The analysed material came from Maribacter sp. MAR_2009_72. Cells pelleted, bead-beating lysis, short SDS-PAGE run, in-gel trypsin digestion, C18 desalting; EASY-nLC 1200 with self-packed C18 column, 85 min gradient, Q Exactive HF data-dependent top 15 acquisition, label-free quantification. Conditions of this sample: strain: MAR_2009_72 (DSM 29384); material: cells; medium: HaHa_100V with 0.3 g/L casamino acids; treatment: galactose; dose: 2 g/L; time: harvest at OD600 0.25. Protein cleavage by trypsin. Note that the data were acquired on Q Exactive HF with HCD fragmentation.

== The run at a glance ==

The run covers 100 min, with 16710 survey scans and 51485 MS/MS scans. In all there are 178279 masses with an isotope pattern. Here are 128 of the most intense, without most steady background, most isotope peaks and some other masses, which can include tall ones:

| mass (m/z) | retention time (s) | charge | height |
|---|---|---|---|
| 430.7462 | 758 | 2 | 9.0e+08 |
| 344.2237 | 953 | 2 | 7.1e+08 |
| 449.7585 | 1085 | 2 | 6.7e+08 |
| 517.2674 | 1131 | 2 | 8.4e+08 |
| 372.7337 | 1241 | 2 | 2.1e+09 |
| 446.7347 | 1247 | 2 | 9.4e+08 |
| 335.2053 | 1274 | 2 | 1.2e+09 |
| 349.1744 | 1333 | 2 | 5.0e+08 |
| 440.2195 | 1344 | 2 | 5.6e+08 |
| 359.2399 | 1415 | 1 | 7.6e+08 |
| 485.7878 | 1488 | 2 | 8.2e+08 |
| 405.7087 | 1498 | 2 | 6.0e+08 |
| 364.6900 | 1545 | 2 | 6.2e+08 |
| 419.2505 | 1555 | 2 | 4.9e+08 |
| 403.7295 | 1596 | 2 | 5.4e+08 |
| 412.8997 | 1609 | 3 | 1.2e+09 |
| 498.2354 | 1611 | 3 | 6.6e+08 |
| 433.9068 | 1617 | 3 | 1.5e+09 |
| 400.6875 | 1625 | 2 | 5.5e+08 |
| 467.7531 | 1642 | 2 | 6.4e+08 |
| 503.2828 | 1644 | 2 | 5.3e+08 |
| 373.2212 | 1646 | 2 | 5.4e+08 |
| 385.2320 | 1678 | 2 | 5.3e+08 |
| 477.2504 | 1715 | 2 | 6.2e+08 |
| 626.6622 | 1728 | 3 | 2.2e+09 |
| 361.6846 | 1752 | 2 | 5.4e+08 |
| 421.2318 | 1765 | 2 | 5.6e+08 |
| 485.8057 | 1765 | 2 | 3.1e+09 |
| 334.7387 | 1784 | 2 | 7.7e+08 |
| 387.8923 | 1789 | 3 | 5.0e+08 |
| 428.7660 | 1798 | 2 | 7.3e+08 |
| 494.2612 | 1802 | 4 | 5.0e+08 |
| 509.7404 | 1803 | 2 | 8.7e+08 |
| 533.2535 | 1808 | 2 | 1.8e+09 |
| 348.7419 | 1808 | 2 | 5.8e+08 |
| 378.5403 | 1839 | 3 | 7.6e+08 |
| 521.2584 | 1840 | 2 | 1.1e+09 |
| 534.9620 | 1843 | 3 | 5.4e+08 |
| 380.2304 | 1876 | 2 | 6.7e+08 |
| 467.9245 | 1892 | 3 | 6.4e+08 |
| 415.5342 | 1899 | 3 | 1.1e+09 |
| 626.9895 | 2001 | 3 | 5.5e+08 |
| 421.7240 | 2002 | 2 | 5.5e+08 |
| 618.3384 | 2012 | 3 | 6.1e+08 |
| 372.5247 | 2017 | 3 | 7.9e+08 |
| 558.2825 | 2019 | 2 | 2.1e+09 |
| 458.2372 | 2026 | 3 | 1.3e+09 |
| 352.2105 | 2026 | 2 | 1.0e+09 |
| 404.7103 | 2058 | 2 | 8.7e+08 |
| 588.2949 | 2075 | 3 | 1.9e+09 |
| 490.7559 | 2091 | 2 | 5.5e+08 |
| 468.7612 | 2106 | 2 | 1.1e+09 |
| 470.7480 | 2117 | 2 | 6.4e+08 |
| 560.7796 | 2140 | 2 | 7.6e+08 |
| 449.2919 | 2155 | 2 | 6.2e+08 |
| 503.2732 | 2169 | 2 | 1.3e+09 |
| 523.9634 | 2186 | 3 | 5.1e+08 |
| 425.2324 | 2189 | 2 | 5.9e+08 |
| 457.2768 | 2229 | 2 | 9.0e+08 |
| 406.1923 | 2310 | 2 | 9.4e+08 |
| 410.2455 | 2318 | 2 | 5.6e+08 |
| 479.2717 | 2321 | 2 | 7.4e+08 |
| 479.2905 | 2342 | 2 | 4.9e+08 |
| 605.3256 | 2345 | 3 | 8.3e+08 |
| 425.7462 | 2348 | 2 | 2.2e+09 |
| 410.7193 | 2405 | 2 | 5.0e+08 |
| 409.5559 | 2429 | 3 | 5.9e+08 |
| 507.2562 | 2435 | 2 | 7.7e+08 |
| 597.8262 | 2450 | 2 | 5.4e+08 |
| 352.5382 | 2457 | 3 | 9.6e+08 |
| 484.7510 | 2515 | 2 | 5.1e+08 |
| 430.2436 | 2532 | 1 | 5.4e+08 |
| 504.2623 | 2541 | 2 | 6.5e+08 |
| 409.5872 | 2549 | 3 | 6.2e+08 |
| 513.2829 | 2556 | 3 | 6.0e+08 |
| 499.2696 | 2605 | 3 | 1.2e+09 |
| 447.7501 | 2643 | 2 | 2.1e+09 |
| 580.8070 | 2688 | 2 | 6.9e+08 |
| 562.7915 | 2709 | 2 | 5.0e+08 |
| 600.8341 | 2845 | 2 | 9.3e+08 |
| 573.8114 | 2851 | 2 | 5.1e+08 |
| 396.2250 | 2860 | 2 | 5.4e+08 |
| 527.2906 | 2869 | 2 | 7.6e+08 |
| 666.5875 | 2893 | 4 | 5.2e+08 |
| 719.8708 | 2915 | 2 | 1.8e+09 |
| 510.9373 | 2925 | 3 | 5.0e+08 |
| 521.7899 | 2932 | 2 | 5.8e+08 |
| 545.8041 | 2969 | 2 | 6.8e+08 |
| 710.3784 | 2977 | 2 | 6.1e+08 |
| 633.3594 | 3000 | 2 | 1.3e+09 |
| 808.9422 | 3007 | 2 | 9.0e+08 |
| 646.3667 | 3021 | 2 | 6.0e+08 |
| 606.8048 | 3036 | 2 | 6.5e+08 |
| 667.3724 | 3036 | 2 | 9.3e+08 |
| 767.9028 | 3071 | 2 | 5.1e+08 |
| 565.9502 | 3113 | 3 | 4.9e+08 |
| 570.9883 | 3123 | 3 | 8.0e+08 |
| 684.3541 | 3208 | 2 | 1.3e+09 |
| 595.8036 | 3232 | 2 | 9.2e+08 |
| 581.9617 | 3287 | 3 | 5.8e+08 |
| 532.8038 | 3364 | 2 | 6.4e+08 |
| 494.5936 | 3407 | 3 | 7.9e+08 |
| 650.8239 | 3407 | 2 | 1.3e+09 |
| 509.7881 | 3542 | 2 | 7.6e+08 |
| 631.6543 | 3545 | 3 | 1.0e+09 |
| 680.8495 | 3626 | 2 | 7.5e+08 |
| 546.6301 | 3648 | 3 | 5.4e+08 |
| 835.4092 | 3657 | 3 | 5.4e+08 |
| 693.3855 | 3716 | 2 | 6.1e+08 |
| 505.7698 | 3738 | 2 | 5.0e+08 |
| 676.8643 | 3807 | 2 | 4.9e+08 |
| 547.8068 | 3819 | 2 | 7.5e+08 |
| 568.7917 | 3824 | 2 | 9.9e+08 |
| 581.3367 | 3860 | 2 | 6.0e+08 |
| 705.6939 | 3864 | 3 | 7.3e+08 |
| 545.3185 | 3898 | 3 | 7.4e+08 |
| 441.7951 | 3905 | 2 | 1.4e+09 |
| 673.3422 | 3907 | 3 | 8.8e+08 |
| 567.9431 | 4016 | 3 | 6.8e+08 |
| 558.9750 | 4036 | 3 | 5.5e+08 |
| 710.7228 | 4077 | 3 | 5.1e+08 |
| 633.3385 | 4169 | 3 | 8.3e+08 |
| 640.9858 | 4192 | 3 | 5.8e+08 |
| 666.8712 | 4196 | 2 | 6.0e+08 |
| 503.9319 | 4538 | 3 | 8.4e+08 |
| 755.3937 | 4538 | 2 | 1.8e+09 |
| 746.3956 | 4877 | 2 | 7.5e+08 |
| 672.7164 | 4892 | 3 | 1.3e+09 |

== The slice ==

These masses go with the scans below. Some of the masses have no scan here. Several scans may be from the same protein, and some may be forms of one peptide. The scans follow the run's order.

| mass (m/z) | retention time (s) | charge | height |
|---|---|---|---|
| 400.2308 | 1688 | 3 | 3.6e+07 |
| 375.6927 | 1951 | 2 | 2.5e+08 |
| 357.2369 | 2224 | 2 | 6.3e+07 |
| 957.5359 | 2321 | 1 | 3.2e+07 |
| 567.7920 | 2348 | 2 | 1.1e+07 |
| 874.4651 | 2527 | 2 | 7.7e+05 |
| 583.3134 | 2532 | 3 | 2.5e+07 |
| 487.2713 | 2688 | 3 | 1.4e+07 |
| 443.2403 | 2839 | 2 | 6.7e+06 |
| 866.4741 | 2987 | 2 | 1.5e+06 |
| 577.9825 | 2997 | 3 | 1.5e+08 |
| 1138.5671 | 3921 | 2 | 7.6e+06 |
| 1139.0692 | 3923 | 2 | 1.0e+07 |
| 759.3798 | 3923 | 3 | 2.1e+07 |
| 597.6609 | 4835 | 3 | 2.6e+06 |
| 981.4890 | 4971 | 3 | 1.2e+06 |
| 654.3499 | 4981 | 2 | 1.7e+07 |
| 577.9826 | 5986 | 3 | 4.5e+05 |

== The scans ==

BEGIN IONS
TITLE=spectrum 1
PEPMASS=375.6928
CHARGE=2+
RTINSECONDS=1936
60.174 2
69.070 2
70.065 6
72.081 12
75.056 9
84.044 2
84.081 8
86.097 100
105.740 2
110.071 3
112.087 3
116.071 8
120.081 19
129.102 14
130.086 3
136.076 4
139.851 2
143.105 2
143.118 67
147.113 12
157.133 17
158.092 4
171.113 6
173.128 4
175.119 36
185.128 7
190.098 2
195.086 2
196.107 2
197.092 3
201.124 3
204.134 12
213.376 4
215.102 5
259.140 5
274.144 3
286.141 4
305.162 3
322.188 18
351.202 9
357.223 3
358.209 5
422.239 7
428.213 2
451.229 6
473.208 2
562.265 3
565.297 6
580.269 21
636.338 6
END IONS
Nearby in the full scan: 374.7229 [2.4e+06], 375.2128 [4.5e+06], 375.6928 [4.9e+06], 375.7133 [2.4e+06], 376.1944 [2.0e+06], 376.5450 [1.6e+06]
Ion assignments:
70.065: Imm-P
84.081: Imm-K-NH3
120.081: Imm-F
129.102: y(1)-H2O
130.086: y(1)-NH3
147.113: y(1)
204.134: y(2)
351.202: y(3)
636.338: y(6)
Proposed peptide: NSPTFGK (55%)
Protein: dTDP-4-dehydrorhamnose 3,5-epimerase (rfbC, A0ABU7IVZ8, Maribacter cobaltidurans), if the peptide is right

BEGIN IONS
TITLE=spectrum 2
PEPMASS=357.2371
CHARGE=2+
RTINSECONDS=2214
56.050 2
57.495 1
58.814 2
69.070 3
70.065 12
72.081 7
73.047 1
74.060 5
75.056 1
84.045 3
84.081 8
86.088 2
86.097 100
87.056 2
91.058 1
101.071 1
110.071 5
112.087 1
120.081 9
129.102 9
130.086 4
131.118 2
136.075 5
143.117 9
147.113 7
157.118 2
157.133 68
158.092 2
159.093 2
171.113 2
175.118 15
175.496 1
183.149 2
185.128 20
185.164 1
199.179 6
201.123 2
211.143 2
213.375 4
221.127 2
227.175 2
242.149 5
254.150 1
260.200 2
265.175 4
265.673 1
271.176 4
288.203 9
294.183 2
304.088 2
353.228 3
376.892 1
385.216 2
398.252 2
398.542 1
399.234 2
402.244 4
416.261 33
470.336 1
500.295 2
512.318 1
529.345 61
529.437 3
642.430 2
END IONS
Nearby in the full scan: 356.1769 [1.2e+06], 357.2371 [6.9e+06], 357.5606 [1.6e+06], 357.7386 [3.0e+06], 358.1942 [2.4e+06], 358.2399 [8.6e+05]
Ion assignments: nothing assigned
Proposed peptide: no reliable match

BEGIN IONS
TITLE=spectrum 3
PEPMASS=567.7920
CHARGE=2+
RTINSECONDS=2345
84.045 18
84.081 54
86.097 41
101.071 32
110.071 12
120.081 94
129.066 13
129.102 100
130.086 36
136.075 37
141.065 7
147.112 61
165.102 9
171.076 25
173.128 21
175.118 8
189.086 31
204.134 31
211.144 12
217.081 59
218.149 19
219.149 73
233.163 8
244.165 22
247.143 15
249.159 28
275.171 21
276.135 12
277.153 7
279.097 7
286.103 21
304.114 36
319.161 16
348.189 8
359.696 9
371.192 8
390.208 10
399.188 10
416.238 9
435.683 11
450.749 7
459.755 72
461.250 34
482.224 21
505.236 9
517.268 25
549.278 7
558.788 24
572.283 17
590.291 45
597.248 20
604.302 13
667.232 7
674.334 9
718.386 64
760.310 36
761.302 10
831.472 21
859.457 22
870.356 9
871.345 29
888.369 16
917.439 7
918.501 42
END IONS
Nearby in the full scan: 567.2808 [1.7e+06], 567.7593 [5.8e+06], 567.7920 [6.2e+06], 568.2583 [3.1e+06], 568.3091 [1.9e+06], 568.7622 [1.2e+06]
Ion assignments:
84.045: Imm-E-H2O
84.081: Imm-K-NH3
86.097: Imm-L/I
101.071: internal GA-CO
129.066: internal GA
129.102: y(1)-H2O
130.086: y(1)-NH3
147.112: y(1)
189.086: a(2)
217.081: b(2)
218.149: y(2)
275.171: y(3)
286.103: b(3)-H2O
304.114: b(3)
359.696: y(6)^2
399.188: b(4)-H2O
416.238: y(7)^2
450.749: y(8)-H2O^2
459.755: y(8)^2
461.250: y(4)
517.268: y(9)^2
558.788: precursor-H2O^2
572.283: y(5)-H2O
590.291: y(5)
674.334: b(6)
718.386: y(6)
831.472: y(7)
917.439: b(8)
918.501: y(8)
Proposed peptide: TDSLKEWGAK (99%)

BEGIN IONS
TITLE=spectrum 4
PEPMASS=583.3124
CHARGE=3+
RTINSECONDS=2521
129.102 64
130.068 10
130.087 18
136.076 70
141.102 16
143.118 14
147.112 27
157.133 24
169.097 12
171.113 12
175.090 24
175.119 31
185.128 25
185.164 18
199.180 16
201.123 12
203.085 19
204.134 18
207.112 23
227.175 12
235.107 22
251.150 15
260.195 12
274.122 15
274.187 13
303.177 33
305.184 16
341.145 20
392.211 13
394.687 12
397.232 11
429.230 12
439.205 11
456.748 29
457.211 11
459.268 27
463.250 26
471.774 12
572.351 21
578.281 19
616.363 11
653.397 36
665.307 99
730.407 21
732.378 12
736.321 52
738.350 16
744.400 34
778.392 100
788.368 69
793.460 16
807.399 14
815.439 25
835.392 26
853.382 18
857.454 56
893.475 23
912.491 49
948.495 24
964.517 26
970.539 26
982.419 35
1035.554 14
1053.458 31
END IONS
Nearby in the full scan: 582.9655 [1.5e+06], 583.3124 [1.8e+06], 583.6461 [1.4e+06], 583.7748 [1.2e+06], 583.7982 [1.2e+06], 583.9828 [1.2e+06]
Ion assignments:
129.102: y(1)-H2O
130.087: y(1)-NH3
147.112: y(1)
204.134: y(2)
305.184: y(3)
392.211: y(4)
429.230: b(9)^2
463.250: y(5)
578.281: y(6)
653.397: b(7)
665.307: y(7)
778.392: y(8)
793.460: b(9)-CH4SO
857.454: b(9)
948.495: y(10)
970.539: b(10)
Proposed peptide: KPVSGIAM(+15.99)GLISDASTGK (99%)
Probably mixed in: MAAYNAGIDLK, charge 2, m/z 583.80; its peaks: b(2) 203.085, y(2) 260.195, b(3) 274.122, y(6) 616.363, y(7) 730.407, y(8) 893.475

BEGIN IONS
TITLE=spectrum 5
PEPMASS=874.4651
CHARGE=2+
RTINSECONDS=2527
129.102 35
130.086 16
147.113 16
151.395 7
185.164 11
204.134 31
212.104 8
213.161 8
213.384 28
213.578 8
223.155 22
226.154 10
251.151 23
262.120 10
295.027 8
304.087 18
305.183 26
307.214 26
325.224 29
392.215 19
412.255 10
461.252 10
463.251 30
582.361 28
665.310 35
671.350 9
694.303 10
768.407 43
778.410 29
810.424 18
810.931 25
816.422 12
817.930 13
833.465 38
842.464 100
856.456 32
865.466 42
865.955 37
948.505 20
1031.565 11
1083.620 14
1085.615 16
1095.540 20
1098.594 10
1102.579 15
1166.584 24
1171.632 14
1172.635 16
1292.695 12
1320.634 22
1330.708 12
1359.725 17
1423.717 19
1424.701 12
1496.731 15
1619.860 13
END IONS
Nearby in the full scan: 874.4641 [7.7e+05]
The same neutral mass as scan 4, at another charge and at about the same time. The peaks in common include that scan's y(1), y(2), y(3), y(4), y(5), y(7) and y(10).
Ion assignments:
129.102: y(1)-H2O
130.086: y(1)-NH3
147.113: y(1)
204.134: y(2)
226.154: b(2)
305.183: y(3)
307.214: b(3)-H2O
325.224: b(3)
392.215: y(4)
412.255: b(4)
463.251: y(5)
582.361: b(6)
665.310: y(7)
810.424: y(17)^2
810.931: y(17)^2 iso1
842.464: precursor-CH4SO^2
865.466: precursor-H2O^2
865.955: precursor-NH3^2
948.505: y(10)
1083.620: b(11)
1095.540: y(11)
1102.579: y(12)-CH4SO
1166.584: y(12)
1423.717: y(15)
1619.860: y(17)
Proposed peptide: KPVSGIAM(+15.99)GLISDASTGK (99%)

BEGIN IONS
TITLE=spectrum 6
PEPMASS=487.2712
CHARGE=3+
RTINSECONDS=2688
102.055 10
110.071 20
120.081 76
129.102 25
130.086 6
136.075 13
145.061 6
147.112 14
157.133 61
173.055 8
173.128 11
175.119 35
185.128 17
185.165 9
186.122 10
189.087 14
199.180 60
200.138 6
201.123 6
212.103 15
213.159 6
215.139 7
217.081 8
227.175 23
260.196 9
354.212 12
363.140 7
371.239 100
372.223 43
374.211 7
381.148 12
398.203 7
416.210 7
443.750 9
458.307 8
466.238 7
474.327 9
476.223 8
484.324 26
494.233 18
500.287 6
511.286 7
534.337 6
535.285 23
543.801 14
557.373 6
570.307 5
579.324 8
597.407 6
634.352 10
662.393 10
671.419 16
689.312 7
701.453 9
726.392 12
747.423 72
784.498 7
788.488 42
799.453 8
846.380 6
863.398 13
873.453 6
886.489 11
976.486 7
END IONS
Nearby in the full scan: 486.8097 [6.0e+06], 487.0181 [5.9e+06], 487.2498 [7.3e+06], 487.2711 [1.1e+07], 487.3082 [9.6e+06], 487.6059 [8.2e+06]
Ion assignments:
102.055: a(1)
110.071: Imm-H
175.119: y(1)
186.122: y(3)^2
354.212: y(3)-NH3
363.140: b(3)-H2O
371.239: y(3)
381.148: b(3)
466.238: a(4)
476.223: b(4)-H2O
484.324: y(4)
494.233: b(4)
597.407: y(5)
634.352: b(12)-H2O^2
846.380: b(8)-NH3
863.398: b(8)
976.486: b(9)
Proposed peptide: ENHLPTGNLIPVR (99%)

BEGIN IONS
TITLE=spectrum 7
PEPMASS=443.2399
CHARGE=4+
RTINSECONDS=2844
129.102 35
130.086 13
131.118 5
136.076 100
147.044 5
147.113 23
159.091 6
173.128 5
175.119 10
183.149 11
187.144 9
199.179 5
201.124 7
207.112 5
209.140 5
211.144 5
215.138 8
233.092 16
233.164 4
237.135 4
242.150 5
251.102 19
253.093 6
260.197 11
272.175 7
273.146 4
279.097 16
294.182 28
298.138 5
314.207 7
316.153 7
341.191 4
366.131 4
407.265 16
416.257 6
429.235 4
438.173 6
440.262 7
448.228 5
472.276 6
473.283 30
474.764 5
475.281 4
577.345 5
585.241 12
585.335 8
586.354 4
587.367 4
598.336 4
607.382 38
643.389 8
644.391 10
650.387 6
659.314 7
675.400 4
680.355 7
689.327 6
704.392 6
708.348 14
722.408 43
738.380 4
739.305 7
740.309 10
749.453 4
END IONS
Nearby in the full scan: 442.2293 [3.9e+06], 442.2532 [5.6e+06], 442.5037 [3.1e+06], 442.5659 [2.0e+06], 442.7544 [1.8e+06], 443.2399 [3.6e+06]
Ion assignments:
129.102: y(1)-H2O
130.086: y(1)-NH3
136.076: Imm-Y
147.113: y(1)
260.197: y(2)
273.146: b(5)^2
448.228: b(4)
472.276: y(4)
474.764: y(8)^2
680.355: a(6)
689.327: internal PIEHPD
708.348: b(6)
738.380: y(6)
Proposed peptide: GRFSPYLPIEHPDIK picked at isotope +1 (99%)

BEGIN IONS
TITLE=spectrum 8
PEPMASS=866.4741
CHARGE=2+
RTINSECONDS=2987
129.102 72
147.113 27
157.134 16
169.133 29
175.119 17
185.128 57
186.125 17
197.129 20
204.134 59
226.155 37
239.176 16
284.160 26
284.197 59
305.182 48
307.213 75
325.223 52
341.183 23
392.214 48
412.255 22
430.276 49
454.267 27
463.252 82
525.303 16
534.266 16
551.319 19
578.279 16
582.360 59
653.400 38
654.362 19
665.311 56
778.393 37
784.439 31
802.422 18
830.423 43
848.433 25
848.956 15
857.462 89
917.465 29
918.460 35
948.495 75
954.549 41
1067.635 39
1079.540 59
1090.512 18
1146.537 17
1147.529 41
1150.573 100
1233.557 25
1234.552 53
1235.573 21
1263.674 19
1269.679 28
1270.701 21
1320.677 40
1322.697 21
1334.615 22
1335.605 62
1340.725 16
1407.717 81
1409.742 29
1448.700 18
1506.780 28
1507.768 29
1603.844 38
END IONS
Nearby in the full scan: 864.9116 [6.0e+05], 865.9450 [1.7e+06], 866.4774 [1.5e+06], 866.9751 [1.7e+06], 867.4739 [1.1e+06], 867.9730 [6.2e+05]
Compared with scan 4, the neutral mass is about 15.98 Da lighter. The peaks in common include that scan's y(2), y(3), y(4), y(5), y(6), y(7), y(8) and y(10). Moved by the same mass: scan 4's b(10) to 954.549.
Ion assignments:
129.102: y(1)-H2O
147.113: y(1)
157.134: internal IA-CO
169.133: internal PV-CO
185.128: internal IA
186.125: y(2)-H2O
197.129: internal PV
204.134: y(2)
226.155: b(2)
284.160: internal PVS
284.197: internal GLI
305.182: y(3)
307.213: b(3)-H2O
325.223: b(3)
341.183: internal PVSG
392.214: y(4)
412.255: b(4)
454.267: internal PVSGI
463.252: y(5)
525.303: internal PVSGIA
578.279: y(6)
582.360: b(6)
653.400: b(7)
665.311: y(7)
778.393: y(8)
784.439: b(8)
802.422: y(17)^2
857.462: precursor-H2O^2
948.495: y(10)
954.549: b(10)
1067.635: b(11)
1079.540: y(11)
1150.573: y(12)
1263.674: y(13)
1269.679: b(13)
1320.677: y(14)
1340.725: b(14)
1407.717: y(15)
1409.742: b(15)-H2O
1506.780: y(16)
1603.844: y(17)
Proposed peptide: KPVSGIAMGLISDASTGK (90%)

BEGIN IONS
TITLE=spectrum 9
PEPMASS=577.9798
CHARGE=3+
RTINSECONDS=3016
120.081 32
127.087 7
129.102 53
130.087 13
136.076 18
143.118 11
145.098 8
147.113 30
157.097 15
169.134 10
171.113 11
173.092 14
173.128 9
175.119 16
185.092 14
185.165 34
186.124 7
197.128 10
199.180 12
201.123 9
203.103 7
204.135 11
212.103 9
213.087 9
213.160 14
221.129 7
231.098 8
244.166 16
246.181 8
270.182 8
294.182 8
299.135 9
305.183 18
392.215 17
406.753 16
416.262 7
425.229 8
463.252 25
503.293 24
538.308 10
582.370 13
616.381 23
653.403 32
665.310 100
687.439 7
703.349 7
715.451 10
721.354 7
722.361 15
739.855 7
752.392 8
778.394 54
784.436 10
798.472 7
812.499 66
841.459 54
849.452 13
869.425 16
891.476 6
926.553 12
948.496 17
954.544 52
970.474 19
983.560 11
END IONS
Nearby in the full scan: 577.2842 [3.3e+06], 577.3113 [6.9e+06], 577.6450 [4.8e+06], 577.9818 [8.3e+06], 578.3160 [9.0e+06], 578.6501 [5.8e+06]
Same neutral mass as scan 8, in a different charge state and at about the same time. Recurring here: that scan's y(1), y(2), y(3), y(4), y(5), y(7), y(8) and y(10).
Ion assignments:
129.102: y(1)-H2O
130.087: y(1)-NH3
147.113: y(1)
186.124: y(2)-H2O
204.135: y(2)
305.183: y(3)
392.215: y(4)
463.252: y(5)
653.403: b(7)
665.310: y(7)
778.394: y(8)
784.436: b(8)
841.459: b(9)
891.476: y(9)
926.553: a(10)
948.496: y(10)
954.544: b(10)
Proposed peptide: KPVSGIAMGLISDASTGK (99%)

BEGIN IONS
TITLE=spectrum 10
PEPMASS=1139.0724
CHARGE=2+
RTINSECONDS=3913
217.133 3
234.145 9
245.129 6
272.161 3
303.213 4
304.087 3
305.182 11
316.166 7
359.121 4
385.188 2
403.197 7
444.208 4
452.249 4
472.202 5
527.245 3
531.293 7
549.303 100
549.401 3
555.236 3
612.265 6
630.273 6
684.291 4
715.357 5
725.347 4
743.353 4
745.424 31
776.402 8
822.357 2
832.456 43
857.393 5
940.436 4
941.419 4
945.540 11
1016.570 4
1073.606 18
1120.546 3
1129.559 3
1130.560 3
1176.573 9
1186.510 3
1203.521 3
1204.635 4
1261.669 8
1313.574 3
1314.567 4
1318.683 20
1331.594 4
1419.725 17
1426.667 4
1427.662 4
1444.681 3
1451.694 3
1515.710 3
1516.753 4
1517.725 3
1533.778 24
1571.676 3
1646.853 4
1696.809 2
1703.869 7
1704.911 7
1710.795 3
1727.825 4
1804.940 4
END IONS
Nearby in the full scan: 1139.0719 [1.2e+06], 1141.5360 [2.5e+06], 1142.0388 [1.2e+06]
Ion assignments:
217.133: internal PF-CO
234.145: y(2)
245.129: internal PF
272.161: a(3)
305.182: y(3)
316.166: internal PFA
359.121: internal GEGD
403.197: internal PFAS
444.208: a(5)
452.249: y(4)
472.202: b(5)
531.293: y(5)-H2O
549.303: y(5)
555.236: b(6)-H2O
612.265: b(7)-H2O
630.273: b(7)
715.357: a(8)
725.347: b(8)-H2O
743.353: b(8)
745.424: y(7)
832.456: y(8)
857.393: b(9)
940.436: b(10)-H2O
941.419: b(10)-NH3
945.540: y(9)
1016.570: y(10)
1073.606: y(11)
1129.559: precursor-H2O^2
1186.510: b(13)-NH3
1203.521: b(13)
1204.635: y(12)
1261.669: y(13)
1313.574: b(15)-H2O
1314.567: b(15)-NH3
1318.683: y(14)
1331.594: b(15)
1419.725: y(15)
1426.667: b(16)-H2O
1427.662: b(16)-NH3
1444.681: b(16)
1516.753: y(16)-NH3
1533.778: y(16)
1646.853: y(17)
1703.869: y(18)
1710.795: b(19)-NH3
1727.825: b(19)
1804.940: y(19)
Proposed peptide: IGEGDTGLNTGGMGAISPVPFASK picked at isotope +1 (99%)

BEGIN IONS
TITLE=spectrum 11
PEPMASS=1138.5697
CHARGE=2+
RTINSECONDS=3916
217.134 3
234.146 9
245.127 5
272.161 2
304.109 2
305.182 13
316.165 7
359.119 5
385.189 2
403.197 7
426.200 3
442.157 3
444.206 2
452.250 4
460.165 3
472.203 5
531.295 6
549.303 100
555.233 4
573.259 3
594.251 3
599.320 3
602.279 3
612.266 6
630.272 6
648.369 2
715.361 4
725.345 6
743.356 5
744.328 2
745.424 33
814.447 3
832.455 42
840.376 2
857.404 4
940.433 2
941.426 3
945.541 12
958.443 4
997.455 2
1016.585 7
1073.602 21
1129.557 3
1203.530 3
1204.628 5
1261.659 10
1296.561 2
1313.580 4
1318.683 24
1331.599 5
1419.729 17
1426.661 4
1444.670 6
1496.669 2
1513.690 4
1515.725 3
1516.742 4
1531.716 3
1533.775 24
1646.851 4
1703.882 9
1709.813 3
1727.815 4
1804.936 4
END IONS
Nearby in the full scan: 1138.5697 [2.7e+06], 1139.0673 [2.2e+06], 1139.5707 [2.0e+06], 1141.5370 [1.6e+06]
Ion assignments:
217.134: internal PF-CO
234.146: y(2)
245.127: internal PF
272.161: a(3)
305.182: y(3)
316.165: internal PFA
359.119: internal GEGD
403.197: internal PFAS
444.206: a(5)
452.250: y(4)
472.203: b(5)
531.295: y(5)-H2O
549.303: y(5)
555.233: b(6)-H2O
573.259: b(6)
599.320: internal PVPFAS
602.279: a(7)
612.266: b(7)-H2O
630.272: b(7)
648.369: y(6)
715.361: a(8)
725.345: b(8)-H2O
743.356: b(8)
745.424: y(7)
814.447: y(8)-H2O
832.455: y(8)
840.376: b(9)-NH3
857.404: b(9)
940.433: b(10)-H2O
941.426: b(10)-NH3
945.541: y(9)
958.443: b(10)
997.455: b(11)-H2O
1016.585: y(10)
1073.602: y(11)
1129.557: precursor-H2O^2
1203.530: b(13)
1204.628: y(12)
1261.659: y(13)
1313.580: b(15)-H2O
1318.683: y(14)
1331.599: b(15)
1419.729: y(15)
1426.661: b(16)-H2O
1444.670: b(16)
1513.690: b(17)-H2O
1516.742: y(16)-NH3
1531.716: b(17)
1533.775: y(16)
1646.851: y(17)
1703.882: y(18)
1709.813: b(19)-H2O
1727.815: b(19)
1804.936: y(19)
Proposed peptide: IGEGDTGLNTGGMGAISPVPFASK (99%)

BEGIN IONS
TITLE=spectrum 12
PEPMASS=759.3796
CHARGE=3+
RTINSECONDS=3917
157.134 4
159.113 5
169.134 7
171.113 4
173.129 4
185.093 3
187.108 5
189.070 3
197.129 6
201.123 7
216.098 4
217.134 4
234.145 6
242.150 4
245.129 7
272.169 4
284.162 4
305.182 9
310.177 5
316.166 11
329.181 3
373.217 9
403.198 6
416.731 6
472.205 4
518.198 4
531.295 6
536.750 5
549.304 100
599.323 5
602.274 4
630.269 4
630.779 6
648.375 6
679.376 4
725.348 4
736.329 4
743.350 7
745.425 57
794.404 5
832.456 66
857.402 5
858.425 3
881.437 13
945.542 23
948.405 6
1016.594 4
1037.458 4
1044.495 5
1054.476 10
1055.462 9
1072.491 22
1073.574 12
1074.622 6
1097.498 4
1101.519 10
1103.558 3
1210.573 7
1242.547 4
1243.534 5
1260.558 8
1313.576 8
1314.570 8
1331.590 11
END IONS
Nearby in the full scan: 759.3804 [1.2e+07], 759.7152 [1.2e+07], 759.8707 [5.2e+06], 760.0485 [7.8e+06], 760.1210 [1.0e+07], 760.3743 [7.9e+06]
The same neutral mass as scan 11, at another charge and at about the same time. Recurring here: that scan's b(15), y(2), y(3), y(5), y(6), y(7), y(8) and y(9).
Ion assignments:
169.134: internal PV-CO
171.113: b(2)
173.129: internal IS-CO
185.093: internal SP
189.070: internal GM
197.129: internal PV
201.123: internal IS
216.098: internal NT
217.134: internal PF-CO
234.145: y(2)
242.150: internal GAI
245.129: internal PF
284.162: internal SPV
305.182: y(3)
316.166: internal PFA
329.181: internal LNT
373.217: y(7)^2
403.198: internal PFAS
416.731: y(8)^2
472.205: b(5)
531.295: y(5)-H2O
549.304: y(5)
599.323: internal PVPFAS
630.269: b(7)
648.375: y(6)
725.348: b(8)-H2O
745.425: y(7)
832.456: y(8)
857.402: b(9)
945.542: y(9)
1044.495: a(12)
1054.476: b(12)-H2O
1055.462: b(12)-NH3
1072.491: b(12)
1242.547: b(14)-H2O
1243.534: b(14)-NH3
1260.558: b(14)
1313.576: b(15)-H2O
1314.570: b(15)-NH3
1331.590: b(15)
Proposed peptide: IGEGDTGLNTGGMGAISPVPFASK (99%)

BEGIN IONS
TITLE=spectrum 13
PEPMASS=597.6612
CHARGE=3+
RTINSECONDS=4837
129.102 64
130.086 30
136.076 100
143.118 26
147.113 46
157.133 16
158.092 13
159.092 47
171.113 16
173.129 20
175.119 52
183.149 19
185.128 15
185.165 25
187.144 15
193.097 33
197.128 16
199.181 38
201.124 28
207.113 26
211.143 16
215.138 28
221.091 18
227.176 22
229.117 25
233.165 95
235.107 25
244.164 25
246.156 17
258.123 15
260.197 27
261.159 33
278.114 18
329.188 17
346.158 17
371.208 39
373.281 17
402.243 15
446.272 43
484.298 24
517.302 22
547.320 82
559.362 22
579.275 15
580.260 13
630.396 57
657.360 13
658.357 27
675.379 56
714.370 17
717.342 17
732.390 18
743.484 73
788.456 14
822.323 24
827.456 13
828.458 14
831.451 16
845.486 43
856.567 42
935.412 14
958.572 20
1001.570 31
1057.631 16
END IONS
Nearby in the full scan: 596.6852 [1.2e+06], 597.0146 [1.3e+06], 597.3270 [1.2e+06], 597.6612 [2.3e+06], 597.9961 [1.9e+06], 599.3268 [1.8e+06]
Ion assignments:
129.102: y(1)-H2O
130.086: y(1)-NH3
136.076: Imm-Y
147.113: y(1)
159.092: Imm-W
187.144: y(3)^2
260.197: y(2)
278.114: b(2)
371.208: internal LAW
373.281: y(3)
559.362: y(4)
630.396: y(5)
743.484: y(6)
822.323: b(7)
856.567: y(7)
935.412: b(8)
Proposed peptide: YNATEDQLLLAWILK (99%)

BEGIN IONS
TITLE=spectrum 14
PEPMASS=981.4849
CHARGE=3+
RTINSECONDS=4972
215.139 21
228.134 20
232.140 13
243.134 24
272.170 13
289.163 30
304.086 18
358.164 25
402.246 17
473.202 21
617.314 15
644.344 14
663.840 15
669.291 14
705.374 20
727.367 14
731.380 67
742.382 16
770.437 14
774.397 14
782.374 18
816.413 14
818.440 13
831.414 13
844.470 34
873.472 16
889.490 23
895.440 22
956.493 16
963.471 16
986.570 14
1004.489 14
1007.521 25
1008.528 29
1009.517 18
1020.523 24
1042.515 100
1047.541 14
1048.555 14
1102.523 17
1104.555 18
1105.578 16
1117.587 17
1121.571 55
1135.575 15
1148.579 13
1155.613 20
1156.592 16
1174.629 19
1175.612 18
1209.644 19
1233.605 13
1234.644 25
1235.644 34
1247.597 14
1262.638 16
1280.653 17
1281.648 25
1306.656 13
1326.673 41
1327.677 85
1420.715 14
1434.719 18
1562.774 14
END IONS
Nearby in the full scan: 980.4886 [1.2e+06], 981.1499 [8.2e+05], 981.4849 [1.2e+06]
Ion assignments:
215.139: a(2)
243.134: b(2)
358.164: b(3)
986.570: y(8)
1004.489: y(18)^2
1174.629: y(10)
1233.605: y(22)-H2O^2
1562.774: y(13)
Proposed peptide: LEDVDTFLMTAAAEMQGMQLDLEIKK picked at isotope +2 (55%)

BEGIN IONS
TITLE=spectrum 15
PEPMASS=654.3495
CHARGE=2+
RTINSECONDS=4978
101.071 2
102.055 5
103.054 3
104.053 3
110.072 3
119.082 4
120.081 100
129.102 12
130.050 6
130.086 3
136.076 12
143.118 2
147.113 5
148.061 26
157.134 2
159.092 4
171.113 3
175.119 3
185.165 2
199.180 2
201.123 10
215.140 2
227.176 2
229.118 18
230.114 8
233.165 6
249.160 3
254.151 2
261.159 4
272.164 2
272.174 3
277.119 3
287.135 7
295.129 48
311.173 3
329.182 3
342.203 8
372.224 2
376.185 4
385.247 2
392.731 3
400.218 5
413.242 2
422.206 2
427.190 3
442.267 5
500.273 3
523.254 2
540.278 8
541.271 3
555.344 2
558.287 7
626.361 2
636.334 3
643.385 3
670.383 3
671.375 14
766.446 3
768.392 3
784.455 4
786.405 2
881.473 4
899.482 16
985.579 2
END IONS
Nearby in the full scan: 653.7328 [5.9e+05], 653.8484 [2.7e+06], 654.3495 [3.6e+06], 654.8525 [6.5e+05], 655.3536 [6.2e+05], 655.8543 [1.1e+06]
Ion assignments:
101.071: Imm-Q
102.055: Imm-E
120.081: Imm-F
130.050: y(1)-H2O
143.118: internal GL-CO
148.061: y(1)
171.113: internal GL
199.180: internal LI-CO
201.123: internal LS
227.176: internal LI
229.118: internal ID
230.114: b(2)
233.165: internal LF-CO
261.159: internal LF
277.119: y(2)-H2O
287.135: b(3)
295.129: y(2)
329.182: internal GLSA
342.203: internal LID
372.224: a(4)
376.185: internal DLF
385.247: internal LSAL
400.218: b(4)
413.242: internal ALID
540.278: b(6)-H2O
558.287: b(6)
671.375: b(7)
766.446: b(8)-H2O
784.455: b(8)
881.473: b(9)-H2O
899.482: b(9)
Proposed peptide: TQGLSALIDLFE picked at isotope +1 (99%)

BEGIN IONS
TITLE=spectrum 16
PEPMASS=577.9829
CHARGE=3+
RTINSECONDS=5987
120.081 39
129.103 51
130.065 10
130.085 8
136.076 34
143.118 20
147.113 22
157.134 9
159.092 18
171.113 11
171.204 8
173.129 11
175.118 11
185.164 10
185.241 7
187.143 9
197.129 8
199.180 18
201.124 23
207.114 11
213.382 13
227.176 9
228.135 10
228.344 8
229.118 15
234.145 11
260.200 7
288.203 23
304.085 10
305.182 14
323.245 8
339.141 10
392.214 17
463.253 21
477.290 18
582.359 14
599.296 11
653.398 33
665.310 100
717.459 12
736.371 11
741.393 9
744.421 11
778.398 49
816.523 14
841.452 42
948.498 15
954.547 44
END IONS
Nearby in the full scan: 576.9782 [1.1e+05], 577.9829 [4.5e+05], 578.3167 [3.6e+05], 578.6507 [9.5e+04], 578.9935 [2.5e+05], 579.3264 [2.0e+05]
Same neutral mass as scan 8, in a different charge state, but 50 min later. Recurring here: scan 8's b(10), y(1), y(3), y(4), y(5), y(7), y(8) and y(10).
Ion assignments:
129.103: y(1)-H2O
130.085: y(1)-NH3
143.118: internal GI-CO
147.113: y(1)
171.113: internal GI
173.129: internal IS-CO
197.129: internal PV
199.180: internal LI-CO
201.124: internal IS
227.176: internal LI
305.182: y(3)
392.214: y(4)
463.253: y(5)
582.359: b(6)
653.398: b(7)
665.310: y(7)
778.398: y(8)
841.452: b(9)
948.498: y(10)
954.547: b(10)
Proposed peptide: KPVSGIAMGLISDASTGK (99%)

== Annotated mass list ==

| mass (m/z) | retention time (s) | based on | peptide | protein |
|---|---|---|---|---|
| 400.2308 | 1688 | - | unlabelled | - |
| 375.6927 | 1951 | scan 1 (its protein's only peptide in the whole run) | NSPTFGK (uncertain) | rfbC, if the peptide is right (rests on one peptide) |
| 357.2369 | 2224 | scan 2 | unlabelled | - |
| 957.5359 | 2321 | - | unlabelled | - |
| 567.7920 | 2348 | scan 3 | TDSLKEWGAK | - |
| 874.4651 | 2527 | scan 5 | KPVSGIAM(+15.99)GLISDASTGK | - |
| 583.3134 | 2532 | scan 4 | KPVSGIAM(+15.99)GLISDASTGK | - |
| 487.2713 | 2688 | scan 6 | ENHLPTGNLIPVR | - |
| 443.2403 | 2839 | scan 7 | GRFSPYLPIEHPDIK picked at isotope +1 | - |
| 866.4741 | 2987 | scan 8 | KPVSGIAMGLISDASTGK | - |
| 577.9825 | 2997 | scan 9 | KPVSGIAMGLISDASTGK | - |
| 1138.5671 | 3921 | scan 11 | IGEGDTGLNTGGMGAISPVPFASK | - |
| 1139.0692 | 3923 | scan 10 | IGEGDTGLNTGGMGAISPVPFASK picked at isotope +1 | - |
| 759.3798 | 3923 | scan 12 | IGEGDTGLNTGGMGAISPVPFASK | - |
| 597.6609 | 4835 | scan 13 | YNATEDQLLLAWILK | - |
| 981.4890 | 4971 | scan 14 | LEDVDTFLMTAAAEMQGMQLDLEIKK picked at isotope +2 (uncertain) | - |
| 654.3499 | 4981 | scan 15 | TQGLSALIDLFE picked at isotope +1 | - |
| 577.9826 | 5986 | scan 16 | KPVSGIAMGLISDASTGK | - |